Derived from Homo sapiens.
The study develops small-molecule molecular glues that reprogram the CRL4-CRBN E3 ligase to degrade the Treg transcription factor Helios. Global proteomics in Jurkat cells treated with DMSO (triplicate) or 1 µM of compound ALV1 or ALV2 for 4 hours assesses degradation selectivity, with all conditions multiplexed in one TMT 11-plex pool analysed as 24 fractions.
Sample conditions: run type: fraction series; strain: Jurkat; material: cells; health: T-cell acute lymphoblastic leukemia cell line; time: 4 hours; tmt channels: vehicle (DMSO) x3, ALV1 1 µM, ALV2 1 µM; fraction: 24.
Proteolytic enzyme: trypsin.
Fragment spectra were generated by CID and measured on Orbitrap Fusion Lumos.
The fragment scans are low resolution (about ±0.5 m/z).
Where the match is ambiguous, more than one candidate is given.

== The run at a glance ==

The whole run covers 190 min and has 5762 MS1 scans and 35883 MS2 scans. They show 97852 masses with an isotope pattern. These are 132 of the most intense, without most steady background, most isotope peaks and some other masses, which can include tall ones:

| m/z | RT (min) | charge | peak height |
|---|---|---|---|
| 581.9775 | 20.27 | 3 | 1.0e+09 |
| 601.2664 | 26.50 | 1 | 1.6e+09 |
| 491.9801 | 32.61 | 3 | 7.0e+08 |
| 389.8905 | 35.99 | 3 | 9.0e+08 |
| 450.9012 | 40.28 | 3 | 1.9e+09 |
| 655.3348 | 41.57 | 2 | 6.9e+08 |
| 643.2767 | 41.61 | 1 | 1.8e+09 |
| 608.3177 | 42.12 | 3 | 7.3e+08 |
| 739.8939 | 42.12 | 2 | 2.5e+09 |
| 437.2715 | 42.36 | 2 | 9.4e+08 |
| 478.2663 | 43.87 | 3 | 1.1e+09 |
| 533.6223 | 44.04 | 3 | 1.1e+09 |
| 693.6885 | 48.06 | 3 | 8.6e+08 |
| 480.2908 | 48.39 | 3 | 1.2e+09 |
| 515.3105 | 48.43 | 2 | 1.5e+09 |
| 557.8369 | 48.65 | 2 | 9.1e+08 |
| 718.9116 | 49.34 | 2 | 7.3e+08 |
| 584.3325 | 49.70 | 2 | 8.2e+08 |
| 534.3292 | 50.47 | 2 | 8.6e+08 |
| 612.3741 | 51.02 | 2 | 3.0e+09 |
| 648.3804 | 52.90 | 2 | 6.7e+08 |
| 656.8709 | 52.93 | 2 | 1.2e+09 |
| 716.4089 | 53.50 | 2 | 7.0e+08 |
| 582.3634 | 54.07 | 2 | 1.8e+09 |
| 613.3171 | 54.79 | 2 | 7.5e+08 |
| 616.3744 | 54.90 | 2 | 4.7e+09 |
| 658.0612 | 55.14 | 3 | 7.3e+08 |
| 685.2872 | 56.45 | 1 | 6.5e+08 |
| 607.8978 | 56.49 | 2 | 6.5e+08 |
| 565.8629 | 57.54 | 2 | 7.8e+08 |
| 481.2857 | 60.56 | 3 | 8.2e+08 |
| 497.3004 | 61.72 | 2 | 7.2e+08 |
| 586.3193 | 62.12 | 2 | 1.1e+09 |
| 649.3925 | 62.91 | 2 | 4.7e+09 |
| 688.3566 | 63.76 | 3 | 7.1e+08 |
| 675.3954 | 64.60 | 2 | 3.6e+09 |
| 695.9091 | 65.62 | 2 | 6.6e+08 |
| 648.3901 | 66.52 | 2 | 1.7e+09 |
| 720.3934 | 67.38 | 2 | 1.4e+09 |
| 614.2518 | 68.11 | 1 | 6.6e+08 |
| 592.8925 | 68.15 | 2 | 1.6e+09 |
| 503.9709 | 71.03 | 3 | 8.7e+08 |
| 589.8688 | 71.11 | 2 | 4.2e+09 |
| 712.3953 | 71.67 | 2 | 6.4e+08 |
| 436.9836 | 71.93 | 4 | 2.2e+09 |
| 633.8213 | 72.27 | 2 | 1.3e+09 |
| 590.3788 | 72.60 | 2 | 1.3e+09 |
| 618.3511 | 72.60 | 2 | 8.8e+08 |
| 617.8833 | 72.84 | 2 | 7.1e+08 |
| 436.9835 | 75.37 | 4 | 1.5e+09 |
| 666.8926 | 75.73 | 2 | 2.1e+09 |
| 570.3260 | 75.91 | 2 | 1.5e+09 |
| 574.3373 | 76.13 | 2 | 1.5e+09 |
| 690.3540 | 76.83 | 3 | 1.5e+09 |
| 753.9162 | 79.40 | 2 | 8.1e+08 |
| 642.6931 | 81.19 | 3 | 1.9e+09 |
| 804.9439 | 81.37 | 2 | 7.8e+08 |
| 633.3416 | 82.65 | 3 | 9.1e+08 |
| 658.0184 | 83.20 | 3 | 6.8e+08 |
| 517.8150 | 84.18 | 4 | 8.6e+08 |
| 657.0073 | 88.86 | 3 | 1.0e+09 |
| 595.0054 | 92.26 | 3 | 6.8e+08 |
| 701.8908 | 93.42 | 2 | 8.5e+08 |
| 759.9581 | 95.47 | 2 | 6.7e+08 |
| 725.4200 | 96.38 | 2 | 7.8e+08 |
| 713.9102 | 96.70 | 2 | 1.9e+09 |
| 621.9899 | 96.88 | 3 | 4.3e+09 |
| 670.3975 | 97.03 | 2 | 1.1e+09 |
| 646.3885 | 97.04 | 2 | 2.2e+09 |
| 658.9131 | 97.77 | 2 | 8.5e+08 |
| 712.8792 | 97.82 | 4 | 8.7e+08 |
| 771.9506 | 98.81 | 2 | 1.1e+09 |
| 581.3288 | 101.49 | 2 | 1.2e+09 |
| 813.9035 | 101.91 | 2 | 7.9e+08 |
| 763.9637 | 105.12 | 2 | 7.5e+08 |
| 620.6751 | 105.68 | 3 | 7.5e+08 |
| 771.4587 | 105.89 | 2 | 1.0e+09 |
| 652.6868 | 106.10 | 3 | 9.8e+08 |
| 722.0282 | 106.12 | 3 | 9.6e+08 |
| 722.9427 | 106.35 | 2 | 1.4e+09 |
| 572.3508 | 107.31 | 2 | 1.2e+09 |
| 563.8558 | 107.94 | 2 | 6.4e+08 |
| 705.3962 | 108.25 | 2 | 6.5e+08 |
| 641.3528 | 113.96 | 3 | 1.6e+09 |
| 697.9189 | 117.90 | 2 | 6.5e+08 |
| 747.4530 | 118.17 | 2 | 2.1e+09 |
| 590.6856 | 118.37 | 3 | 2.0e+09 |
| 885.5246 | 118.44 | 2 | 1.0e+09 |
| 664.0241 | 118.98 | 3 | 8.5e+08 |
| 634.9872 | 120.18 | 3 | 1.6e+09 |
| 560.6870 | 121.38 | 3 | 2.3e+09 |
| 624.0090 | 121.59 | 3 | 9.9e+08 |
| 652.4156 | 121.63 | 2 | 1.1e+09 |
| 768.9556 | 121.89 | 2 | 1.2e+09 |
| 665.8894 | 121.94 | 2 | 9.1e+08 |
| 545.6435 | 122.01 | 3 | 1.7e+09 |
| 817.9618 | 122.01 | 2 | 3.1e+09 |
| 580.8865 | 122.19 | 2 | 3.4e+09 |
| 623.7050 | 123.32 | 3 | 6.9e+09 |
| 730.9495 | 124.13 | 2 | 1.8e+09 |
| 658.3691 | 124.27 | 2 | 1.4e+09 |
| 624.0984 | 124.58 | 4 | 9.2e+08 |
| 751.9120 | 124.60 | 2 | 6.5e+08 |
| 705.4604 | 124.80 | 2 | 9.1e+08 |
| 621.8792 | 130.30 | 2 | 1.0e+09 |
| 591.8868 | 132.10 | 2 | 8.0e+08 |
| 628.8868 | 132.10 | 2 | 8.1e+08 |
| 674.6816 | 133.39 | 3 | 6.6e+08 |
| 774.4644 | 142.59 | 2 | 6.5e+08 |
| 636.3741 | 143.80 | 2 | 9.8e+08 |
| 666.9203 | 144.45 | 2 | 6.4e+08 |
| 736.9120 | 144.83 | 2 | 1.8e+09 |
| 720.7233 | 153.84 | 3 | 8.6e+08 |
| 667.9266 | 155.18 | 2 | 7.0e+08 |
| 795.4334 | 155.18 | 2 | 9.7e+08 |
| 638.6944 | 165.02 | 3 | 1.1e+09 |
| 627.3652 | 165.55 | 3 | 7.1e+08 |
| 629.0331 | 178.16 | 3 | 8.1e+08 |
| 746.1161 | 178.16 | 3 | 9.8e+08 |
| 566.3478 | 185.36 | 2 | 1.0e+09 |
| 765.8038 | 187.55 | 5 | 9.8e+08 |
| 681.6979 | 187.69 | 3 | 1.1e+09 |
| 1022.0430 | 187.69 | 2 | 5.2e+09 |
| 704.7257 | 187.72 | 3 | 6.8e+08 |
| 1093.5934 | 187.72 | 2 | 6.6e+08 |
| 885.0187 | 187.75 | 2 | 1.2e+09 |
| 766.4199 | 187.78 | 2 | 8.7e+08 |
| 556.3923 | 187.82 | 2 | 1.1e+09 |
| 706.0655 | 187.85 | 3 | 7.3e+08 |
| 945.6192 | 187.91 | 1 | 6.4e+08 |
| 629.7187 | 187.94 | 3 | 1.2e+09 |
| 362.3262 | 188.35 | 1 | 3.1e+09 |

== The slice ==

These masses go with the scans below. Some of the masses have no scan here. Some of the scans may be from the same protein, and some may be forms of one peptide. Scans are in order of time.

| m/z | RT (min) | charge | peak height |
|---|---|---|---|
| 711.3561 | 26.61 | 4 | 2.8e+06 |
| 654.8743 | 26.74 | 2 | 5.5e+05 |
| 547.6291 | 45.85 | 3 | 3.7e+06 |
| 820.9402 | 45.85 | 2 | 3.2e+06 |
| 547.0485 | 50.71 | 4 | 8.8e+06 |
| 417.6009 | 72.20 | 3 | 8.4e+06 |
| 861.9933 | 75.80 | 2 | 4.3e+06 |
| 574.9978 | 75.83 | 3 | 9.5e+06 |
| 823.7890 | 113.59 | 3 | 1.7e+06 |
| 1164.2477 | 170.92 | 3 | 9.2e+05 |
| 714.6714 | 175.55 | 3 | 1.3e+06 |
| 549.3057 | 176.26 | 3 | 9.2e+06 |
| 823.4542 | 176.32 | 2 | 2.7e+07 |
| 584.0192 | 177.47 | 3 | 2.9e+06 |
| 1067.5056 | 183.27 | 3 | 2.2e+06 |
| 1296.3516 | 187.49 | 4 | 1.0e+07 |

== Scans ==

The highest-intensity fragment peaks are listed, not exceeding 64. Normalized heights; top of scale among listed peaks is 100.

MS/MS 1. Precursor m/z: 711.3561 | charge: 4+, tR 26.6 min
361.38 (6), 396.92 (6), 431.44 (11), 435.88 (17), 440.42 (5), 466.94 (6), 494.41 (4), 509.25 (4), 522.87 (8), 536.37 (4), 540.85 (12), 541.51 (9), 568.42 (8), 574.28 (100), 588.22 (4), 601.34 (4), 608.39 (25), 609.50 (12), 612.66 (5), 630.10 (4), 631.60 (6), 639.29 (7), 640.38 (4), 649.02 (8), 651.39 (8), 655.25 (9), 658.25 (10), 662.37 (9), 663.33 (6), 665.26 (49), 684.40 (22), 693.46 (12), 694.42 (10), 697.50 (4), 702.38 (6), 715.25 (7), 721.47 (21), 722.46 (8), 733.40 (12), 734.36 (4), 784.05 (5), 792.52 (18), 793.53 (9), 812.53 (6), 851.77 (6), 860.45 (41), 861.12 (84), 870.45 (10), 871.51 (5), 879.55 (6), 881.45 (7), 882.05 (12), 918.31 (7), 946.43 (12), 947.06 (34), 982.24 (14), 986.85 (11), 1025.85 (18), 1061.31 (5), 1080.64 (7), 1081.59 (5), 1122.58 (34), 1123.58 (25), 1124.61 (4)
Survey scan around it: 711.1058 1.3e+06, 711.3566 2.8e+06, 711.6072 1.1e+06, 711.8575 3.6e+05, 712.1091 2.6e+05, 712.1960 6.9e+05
Match: (+229.16)-YGSALASAGDPGHPNHPLHASQNSAR with an M+1 precursor
Match confidence: 0.95
Competing matches: none close
Source protein: E3 ubiquitin-protein ligase UBR5 (UBR5, O95071)
Annotated peaks:
* 435.88 = y8++
* 509.25 = a3
* 522.87 = y14+++
* 540.85 = y10++
* 574.28 = y16+++
* 608.39 = b4
* 609.50 = b4 iso1
* 655.25 = y19+++
* 658.25 = b18+++
* 662.37 = y6
* 684.40 = y20+++
* 693.46 = a5
* 721.47 = b5
* 722.46 = b5 iso1
* 733.40 = y7
* 734.36 = y7 iso1
* 792.52 = b6
* 793.53 = b6 iso1
* 860.45 = y16++
* 870.45 = y8
* 871.51 = y8 iso1
* 879.55 = b7
* 881.45 = b16++
* 946.43 = y18++
* 982.24 = y19++
* 986.85 = b18++
* 1025.85 = y20++
* 1080.64 = y10
* 1122.58 = b10
* 1123.58 = b10 iso1

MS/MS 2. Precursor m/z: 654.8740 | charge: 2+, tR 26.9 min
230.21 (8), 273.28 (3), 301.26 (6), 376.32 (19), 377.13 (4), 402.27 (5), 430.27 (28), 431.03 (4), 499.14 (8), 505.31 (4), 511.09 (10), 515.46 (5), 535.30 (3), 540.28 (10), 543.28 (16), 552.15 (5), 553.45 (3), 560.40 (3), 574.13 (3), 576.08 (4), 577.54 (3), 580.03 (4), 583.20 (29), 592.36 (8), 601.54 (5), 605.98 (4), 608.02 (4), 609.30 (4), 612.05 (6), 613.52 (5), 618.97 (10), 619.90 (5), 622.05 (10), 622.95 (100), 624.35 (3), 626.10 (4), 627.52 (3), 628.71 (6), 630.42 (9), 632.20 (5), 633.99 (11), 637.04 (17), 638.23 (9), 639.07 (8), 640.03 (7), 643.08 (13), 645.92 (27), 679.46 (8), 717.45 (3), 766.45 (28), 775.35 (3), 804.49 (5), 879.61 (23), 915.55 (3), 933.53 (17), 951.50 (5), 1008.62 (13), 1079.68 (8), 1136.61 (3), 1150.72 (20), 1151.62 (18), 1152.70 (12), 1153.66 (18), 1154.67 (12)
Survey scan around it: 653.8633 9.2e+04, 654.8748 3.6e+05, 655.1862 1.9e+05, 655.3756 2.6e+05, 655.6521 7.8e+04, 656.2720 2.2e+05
Match: (+229.16)-AEISSSEK(+229.16)
Match confidence: 0.99
Competing matches: none close
Source protein: E3 ubiquitin-protein ligase UBR5 (UBR5, O95071)
Annotated peaks:
* 273.28 = a1
* 301.26 = b1
* 376.32 = y1
* 377.13 = y1 iso1
* 402.27 = a2
* 430.27 = b2
* 505.31 = y2
* 515.46 = a3
* 543.28 = b3
* 592.36 = y3
* 630.42 = b4
* 645.92 = p-H2O++
* 679.46 = y4
* 717.45 = b5
* 766.45 = y5
* 804.49 = b6
* 879.61 = y6
* 915.55 = b7-H2O
* 933.53 = b7
* 1008.62 = y7

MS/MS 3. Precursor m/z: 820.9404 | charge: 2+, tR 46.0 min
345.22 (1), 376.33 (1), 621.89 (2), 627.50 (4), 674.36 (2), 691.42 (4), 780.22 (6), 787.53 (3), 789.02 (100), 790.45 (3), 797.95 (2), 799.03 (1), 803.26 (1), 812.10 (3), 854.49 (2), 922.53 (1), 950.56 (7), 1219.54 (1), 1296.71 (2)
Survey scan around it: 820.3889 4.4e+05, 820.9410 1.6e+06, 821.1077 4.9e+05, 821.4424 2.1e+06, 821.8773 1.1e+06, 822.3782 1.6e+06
Match: (+229.16)-DGNGTIYPM(+15.99)AK(+229.16)
Match confidence: 0.90
Competing matches: none close
Source protein: E3 ubiquitin-protein ligase UBR5 (UBR5, O95071)
Annotated peaks:
* 345.22 = b1
* 376.33 = y1
* 691.42 = y4
* 787.53 = b6
* 812.10 = p-H2O++
* 854.49 = y5
* 1296.71 = y10

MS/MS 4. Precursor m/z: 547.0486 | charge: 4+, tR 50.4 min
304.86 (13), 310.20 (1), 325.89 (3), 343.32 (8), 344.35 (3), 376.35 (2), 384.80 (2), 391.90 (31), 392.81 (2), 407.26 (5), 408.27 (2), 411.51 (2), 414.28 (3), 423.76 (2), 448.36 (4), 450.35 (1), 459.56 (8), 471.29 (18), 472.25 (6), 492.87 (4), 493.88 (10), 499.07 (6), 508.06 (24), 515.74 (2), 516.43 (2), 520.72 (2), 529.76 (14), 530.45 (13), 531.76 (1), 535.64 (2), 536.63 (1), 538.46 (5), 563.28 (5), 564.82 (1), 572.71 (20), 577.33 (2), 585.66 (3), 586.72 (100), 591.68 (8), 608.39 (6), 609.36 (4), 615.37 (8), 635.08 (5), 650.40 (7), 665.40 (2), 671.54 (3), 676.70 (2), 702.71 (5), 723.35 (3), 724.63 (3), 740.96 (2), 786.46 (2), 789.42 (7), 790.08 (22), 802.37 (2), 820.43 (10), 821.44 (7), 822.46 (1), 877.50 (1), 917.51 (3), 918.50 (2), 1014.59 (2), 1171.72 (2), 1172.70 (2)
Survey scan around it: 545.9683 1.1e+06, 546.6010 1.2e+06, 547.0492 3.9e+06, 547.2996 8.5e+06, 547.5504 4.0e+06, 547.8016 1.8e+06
Match: (+229.16)-RPPSDLYLPPPDHGAPAR
Match confidence: 0.99
Competing matches: none close
Source protein: Nuclear receptor corepressor 2 (NCOR2, Q9Y618)
Annotated peaks:
* 304.86 = y6++
* 343.32 = y3
* 391.90 = b5++
* 414.28 = y4
* 448.36 = b6++
* 459.56 = y9++
* 471.29 = y5
* 472.25 = y5 iso1
* 508.06 = y10++
* 529.76 = b7++
* 572.71 = b13+++
* 586.72 = b8++
* 608.39 = y6
* 635.08 = b9++
* 650.40 = b4-NH3
* 723.35 = y7
* 789.42 = b12++
* 820.43 = y8
* 917.51 = y9
* 918.50 = y9 iso1
* 1014.59 = y10

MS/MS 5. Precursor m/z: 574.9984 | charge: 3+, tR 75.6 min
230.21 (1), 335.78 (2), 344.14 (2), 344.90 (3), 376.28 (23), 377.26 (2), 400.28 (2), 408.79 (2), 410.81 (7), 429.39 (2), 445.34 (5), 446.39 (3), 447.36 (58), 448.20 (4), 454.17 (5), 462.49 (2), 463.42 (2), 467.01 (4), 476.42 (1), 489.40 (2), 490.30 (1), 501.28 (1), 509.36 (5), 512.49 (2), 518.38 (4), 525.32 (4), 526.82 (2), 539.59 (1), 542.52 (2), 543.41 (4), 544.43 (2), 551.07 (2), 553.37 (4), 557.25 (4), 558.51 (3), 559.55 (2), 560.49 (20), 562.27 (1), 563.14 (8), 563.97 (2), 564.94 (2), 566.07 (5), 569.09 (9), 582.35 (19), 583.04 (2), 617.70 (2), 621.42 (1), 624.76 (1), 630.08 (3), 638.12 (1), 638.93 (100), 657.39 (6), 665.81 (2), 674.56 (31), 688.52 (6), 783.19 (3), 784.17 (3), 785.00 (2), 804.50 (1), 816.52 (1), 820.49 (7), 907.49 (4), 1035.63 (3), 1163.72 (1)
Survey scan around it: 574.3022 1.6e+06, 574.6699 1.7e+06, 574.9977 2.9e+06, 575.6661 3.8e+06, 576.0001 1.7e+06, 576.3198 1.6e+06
Match: (+229.16)-EAINYSQQLAK(+229.16)
Match confidence: 0.99
Competing matches: none close
Source protein: Centrosomal protein of 290 kDa (CEP290, O15078)
Annotated peaks:
* 344.90 = y4++
* 376.28 = y1
* 377.26 = y1 iso1
* 408.79 = y5++
* 410.81 = b5++
* 445.34 = b6-H2O++
* 447.36 = y2
* 448.20 = y2 iso1
* 509.36 = b7-H2O++
* 518.38 = b7++
* 542.52 = y3-H2O
* 560.49 = y3
* 569.09 = p-H2O+++
* 630.08 = b9-H2O++
* 638.93 = b9++
* 657.39 = b4
* 674.56 = b10++
* 688.52 = y4
* 816.52 = y5
* 820.49 = b5
* 907.49 = b6
* 1035.63 = b7

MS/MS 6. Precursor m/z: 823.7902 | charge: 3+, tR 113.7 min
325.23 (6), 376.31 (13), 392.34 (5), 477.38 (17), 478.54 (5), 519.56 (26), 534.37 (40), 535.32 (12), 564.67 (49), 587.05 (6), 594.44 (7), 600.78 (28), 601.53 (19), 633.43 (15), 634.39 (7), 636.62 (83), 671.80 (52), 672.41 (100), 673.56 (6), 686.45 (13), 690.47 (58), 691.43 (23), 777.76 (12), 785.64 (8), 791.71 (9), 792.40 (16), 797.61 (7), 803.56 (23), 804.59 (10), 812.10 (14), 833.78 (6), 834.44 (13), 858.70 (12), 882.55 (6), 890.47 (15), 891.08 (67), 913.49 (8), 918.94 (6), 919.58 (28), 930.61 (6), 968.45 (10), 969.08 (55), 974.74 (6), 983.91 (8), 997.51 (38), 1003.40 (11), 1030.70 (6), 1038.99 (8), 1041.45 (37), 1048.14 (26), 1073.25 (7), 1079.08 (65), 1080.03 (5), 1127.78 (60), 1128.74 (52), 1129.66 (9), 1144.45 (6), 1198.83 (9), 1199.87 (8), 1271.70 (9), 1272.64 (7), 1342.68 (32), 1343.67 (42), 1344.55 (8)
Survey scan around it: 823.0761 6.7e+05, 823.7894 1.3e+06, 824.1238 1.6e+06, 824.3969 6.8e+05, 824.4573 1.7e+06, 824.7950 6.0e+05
Match: (+229.16)-AEHNDLQYAAPGGLIGVGTK(+229.16)
Match confidence: 0.99
Competing matches: none close
Source protein: Eukaryotic translation initiation factor 2 subunit 3B (EIF2S3B, Q2VIR3) (or a close relative)
Annotated peaks:
* 376.31 = y1
* 477.38 = y2
* 478.54 = y2 iso1
* 519.56 = b7++
* 534.37 = y3
* 535.32 = y3 iso1
* 564.67 = y10++
* 600.78 = b8++
* 633.43 = y4
* 634.39 = y4 iso1
* 636.62 = b9++
* 671.80 = b10++
* 690.47 = y5
* 691.43 = y5 iso1
* 777.76 = b13++
* 803.56 = y6
* 804.59 = y6 iso1
* 890.47 = b15++
* 918.94 = b16++
* 968.45 = b17++
* 997.51 = b18++
* 1030.70 = y9
* 1127.78 = y10
* 1128.74 = y10 iso1
* 1198.83 = y11
* 1199.87 = y11 iso1
* 1271.70 = b9
* 1272.64 = b9 iso1
* 1342.68 = b10

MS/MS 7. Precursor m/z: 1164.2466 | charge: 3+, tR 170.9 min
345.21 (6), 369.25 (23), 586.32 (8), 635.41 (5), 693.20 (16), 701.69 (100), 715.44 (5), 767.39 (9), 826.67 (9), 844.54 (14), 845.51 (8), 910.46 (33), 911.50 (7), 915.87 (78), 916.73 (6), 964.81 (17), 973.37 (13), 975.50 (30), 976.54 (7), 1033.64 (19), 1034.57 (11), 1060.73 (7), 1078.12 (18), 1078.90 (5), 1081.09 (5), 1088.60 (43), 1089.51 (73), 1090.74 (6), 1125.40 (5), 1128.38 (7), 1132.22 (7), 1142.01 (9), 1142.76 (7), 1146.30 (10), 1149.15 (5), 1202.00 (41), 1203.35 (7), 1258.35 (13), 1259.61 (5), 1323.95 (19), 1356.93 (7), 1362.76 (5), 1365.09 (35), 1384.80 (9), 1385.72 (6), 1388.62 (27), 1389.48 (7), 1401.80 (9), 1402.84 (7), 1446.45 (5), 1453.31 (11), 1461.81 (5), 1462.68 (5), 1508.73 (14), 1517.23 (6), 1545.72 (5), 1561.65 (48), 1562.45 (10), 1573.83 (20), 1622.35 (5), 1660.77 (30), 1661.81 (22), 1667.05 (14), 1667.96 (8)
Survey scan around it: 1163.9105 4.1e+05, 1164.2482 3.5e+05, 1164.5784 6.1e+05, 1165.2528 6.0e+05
Match: unidentified

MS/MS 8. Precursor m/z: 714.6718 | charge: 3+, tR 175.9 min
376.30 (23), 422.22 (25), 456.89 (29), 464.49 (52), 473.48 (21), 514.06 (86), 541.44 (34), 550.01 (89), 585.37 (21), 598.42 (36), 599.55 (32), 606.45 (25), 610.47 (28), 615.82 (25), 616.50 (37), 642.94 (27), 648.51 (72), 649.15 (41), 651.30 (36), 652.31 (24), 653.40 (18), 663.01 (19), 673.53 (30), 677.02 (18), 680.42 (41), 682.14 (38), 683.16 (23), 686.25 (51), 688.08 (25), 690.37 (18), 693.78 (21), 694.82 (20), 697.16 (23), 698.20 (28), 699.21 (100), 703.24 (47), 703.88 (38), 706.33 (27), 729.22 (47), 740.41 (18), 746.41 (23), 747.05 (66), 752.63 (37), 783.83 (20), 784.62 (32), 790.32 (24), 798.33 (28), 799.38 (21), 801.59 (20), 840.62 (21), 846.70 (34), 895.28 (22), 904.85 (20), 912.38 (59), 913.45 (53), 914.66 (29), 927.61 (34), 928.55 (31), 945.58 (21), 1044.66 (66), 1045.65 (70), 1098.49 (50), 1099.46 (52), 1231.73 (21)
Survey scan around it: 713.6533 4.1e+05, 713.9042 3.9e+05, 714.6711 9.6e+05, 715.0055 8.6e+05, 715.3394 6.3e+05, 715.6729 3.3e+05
Match: (+229.16)-VGVLMESVWNM(+15.99)NDSC(+57.02)R
Match confidence: 0.99
Competing matches: none close
Source protein: E3 ubiquitin-protein ligase UBR5 (UBR5, O95071)
Annotated peaks:
* 422.22 = y3
* 456.89 = y7++
* 473.48 = b7++
* 514.06 = b8-H2O++
* 550.01 = y8++
* 598.42 = b4
* 615.82 = b9++
* 642.94 = y10++
* 651.30 = y5
* 746.41 = b11++
* 798.33 = y6
* 840.62 = b6-H2O
* 912.38 = y7
* 945.58 = b7
* 1044.66 = b8
* 1098.49 = y8

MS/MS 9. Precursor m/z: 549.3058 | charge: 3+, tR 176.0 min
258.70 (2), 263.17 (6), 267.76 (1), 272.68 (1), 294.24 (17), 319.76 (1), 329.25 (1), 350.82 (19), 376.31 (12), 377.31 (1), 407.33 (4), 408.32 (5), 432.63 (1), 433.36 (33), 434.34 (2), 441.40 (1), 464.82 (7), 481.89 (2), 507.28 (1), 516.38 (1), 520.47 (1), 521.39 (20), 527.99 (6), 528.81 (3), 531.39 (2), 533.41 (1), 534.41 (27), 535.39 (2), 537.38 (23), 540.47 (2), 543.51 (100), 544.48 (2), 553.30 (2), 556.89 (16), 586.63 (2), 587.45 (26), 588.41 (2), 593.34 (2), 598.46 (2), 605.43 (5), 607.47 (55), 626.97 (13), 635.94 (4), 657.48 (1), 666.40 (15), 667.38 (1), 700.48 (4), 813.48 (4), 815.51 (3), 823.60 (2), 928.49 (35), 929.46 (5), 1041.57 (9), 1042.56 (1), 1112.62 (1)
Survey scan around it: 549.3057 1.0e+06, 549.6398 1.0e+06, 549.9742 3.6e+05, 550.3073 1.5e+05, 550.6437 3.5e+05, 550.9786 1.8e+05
Match: (+229.16)-YC(+57.02)IFDLATGK(+229.16)
Match confidence: 0.99
Competing matches: none close
Source protein: E3 ubiquitin-protein ligase UBR5 (UBR5, O95071)
Annotated peaks:
* 350.82 = y5-H2O++
* 376.31 = y1
* 377.31 = y1 iso1
* 407.33 = b4++
* 408.32 = y6-H2O++
* 433.36 = y2
* 434.34 = y2 iso1
* 464.82 = b5++
* 481.89 = y7-H2O++
* 521.39 = b6++
* 534.41 = y3
* 535.39 = y3 iso1
* 543.51 = p-H2O+++
* 556.89 = b7++
* 587.45 = y4-H2O
* 588.41 = y4-H2O iso1
* 605.43 = y4
* 607.47 = b8++
* 626.97 = b9-H2O++
* 635.94 = b9++
* 666.40 = b3
* 667.38 = b3 iso1
* 700.48 = y5-H2O
* 813.48 = b4
* 815.51 = y6-H2O
* 928.49 = b5
* 929.46 = b5 iso1
* 1041.57 = b6
* 1042.56 = b6 iso1
* 1112.62 = b7

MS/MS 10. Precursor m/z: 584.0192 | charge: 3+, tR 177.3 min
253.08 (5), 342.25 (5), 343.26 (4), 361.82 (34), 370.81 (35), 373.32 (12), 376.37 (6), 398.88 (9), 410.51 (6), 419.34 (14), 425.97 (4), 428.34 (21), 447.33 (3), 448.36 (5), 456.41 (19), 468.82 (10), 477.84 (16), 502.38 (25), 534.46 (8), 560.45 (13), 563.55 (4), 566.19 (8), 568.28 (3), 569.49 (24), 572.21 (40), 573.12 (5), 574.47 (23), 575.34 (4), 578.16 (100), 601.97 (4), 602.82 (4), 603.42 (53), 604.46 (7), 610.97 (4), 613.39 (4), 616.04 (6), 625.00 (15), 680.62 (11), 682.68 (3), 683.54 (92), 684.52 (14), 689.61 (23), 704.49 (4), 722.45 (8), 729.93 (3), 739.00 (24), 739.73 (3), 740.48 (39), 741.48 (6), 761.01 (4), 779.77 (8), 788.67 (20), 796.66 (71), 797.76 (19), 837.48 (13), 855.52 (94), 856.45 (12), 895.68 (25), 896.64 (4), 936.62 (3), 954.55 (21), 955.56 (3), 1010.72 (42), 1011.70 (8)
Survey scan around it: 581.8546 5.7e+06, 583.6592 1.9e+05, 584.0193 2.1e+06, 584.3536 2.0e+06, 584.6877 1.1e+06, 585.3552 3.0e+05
Match: (+229.16)-LLLNLVDHTEVVR
Match confidence: 0.99
Competing matches: none close
Source protein: WD repeat and SOCS box-containing protein 1 (WSB1, Q9Y6I7)
Annotated peaks:
* 370.81 = y6++
* 373.32 = y3
* 398.88 = b5++
* 419.34 = y7-H2O++
* 428.34 = y7++ or a2
* 448.36 = b6++
* 456.41 = b2
* 468.82 = y8-H2O++
* 477.84 = y8++
* 502.38 = y4
* 534.46 = y9++
* 569.49 = b3
* 574.47 = b8++
* 578.16 = p-H2O+++
* 603.42 = y5
* 604.46 = y5 iso1
* 625.00 = b9++
* 680.62 = b10-H2O++
* 683.54 = b4
* 684.52 = b4 iso1
* 689.61 = b10++
* 704.49 = y12++
* 722.45 = y6-H2O
* 739.00 = b11++
* 740.48 = y6
* 741.48 = y6 iso1
* 788.67 = b12++
* 796.66 = b5
* 797.76 = b5 iso1
* 837.48 = y7-H2O
* 855.52 = y7
* 856.45 = y7 iso1
* 895.68 = b6
* 896.64 = b6 iso1
* 954.55 = y8
* 955.56 = y8 iso1
* 1010.72 = b7
* 1011.70 = b7 iso1

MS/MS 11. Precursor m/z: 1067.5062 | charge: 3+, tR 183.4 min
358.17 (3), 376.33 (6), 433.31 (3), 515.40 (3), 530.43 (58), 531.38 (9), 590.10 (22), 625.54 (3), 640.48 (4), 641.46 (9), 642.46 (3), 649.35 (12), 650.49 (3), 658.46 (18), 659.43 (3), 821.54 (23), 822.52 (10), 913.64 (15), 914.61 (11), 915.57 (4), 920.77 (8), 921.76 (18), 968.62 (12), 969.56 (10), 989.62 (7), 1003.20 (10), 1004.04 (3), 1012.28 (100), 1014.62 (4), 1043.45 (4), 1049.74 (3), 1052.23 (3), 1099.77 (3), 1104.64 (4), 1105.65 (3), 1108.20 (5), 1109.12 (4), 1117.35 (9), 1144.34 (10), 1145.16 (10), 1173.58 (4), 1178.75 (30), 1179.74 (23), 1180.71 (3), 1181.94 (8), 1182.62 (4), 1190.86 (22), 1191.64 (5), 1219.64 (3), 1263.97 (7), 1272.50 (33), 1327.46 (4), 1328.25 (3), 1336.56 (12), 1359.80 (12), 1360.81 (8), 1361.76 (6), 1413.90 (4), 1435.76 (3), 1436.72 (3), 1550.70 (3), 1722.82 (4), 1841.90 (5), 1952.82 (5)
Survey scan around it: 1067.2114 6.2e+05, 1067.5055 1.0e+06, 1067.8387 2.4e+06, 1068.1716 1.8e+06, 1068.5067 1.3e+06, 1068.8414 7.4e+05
Match: (+229.16)-SVVDMDLDDTDDGDDNAPLFYQPGK(+229.16)
Match confidence: 0.99
Competing matches: none close
Source protein: E3 ubiquitin-protein ligase UBR5 (UBR5, O95071)
Annotated peaks:
* 376.33 = y1
* 433.31 = y2
* 515.40 = b3
* 530.43 = y3
* 531.38 = y3 iso1
* 590.10 = y8++
* 625.54 = y9++
* 640.48 = y4-H2O
* 641.46 = y4-NH3
* 642.46 = y4-NH3 iso1
* 658.46 = y4
* 659.43 = y4 iso1
* 821.54 = y5
* 822.52 = y5 iso1
* 968.62 = y6
* 969.56 = y6 iso1
* 989.62 = b7
* 1003.20 = b17-H2O++
* 1012.28 = b17++
* 1104.64 = b8
* 1105.65 = b8 iso1
* 1108.20 = b19-H2O++
* 1117.35 = b19++
* 1178.75 = y8
* 1179.74 = y8 iso1
* 1190.86 = b20++
* 1219.64 = b9
* 1272.50 = b21++
* 1336.56 = b22++
* 1435.76 = b11
* 1436.72 = b11 iso1
* 1550.70 = b12
* 1722.82 = b14

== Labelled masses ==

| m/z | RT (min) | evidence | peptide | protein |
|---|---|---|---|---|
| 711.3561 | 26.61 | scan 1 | (+229.16)-YGSALASAGDPGHPNHPLHASQNSAR with an M+1 precursor | UBR5 |
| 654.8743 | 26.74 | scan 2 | (+229.16)-AEISSSEK(+229.16) | UBR5 |
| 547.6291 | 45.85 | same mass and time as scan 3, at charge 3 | (+229.16)-DGNGTIYPM(+15.99)AK(+229.16) | UBR5 |
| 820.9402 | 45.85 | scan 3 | (+229.16)-DGNGTIYPM(+15.99)AK(+229.16) | UBR5 |
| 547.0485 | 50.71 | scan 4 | (+229.16)-RPPSDLYLPPPDHGAPAR | NCOR2 |
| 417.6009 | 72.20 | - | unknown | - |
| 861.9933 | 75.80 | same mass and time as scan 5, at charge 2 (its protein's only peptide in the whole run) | (+229.16)-EAINYSQQLAK(+229.16) | CEP290 (rests on one peptide) |
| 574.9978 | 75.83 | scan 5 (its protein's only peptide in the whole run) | (+229.16)-EAINYSQQLAK(+229.16) | CEP290 (rests on one peptide) |
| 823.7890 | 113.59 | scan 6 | (+229.16)-AEHNDLQYAAPGGLIGVGTK(+229.16) | EIF2S3B (or a close relative) |
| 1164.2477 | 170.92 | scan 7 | unknown | - |
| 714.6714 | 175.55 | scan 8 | (+229.16)-VGVLMESVWNM(+15.99)NDSC(+57.02)R | UBR5 |
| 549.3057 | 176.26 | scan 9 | (+229.16)-YC(+57.02)IFDLATGK(+229.16) | UBR5 |
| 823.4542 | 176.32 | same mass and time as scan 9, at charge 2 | (+229.16)-YC(+57.02)IFDLATGK(+229.16) | UBR5 |
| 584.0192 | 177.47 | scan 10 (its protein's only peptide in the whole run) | (+229.16)-LLLNLVDHTEVVR | WSB1 (rests on one peptide) |
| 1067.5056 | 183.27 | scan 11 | (+229.16)-SVVDMDLDDTDDGDDNAPLFYQPGK(+229.16) | UBR5 |
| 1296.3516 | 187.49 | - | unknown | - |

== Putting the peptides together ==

- Scans 1, 2, 3, 8, 9 and 11: 6 peptides of E3 ubiquitin-protein ligase UBR5 (UBR5, O95071). These scans cover residues 558-573, 768-777, 814-824, 1142-1149, 1855-1880 and 2486-2510 of its 2799 residues.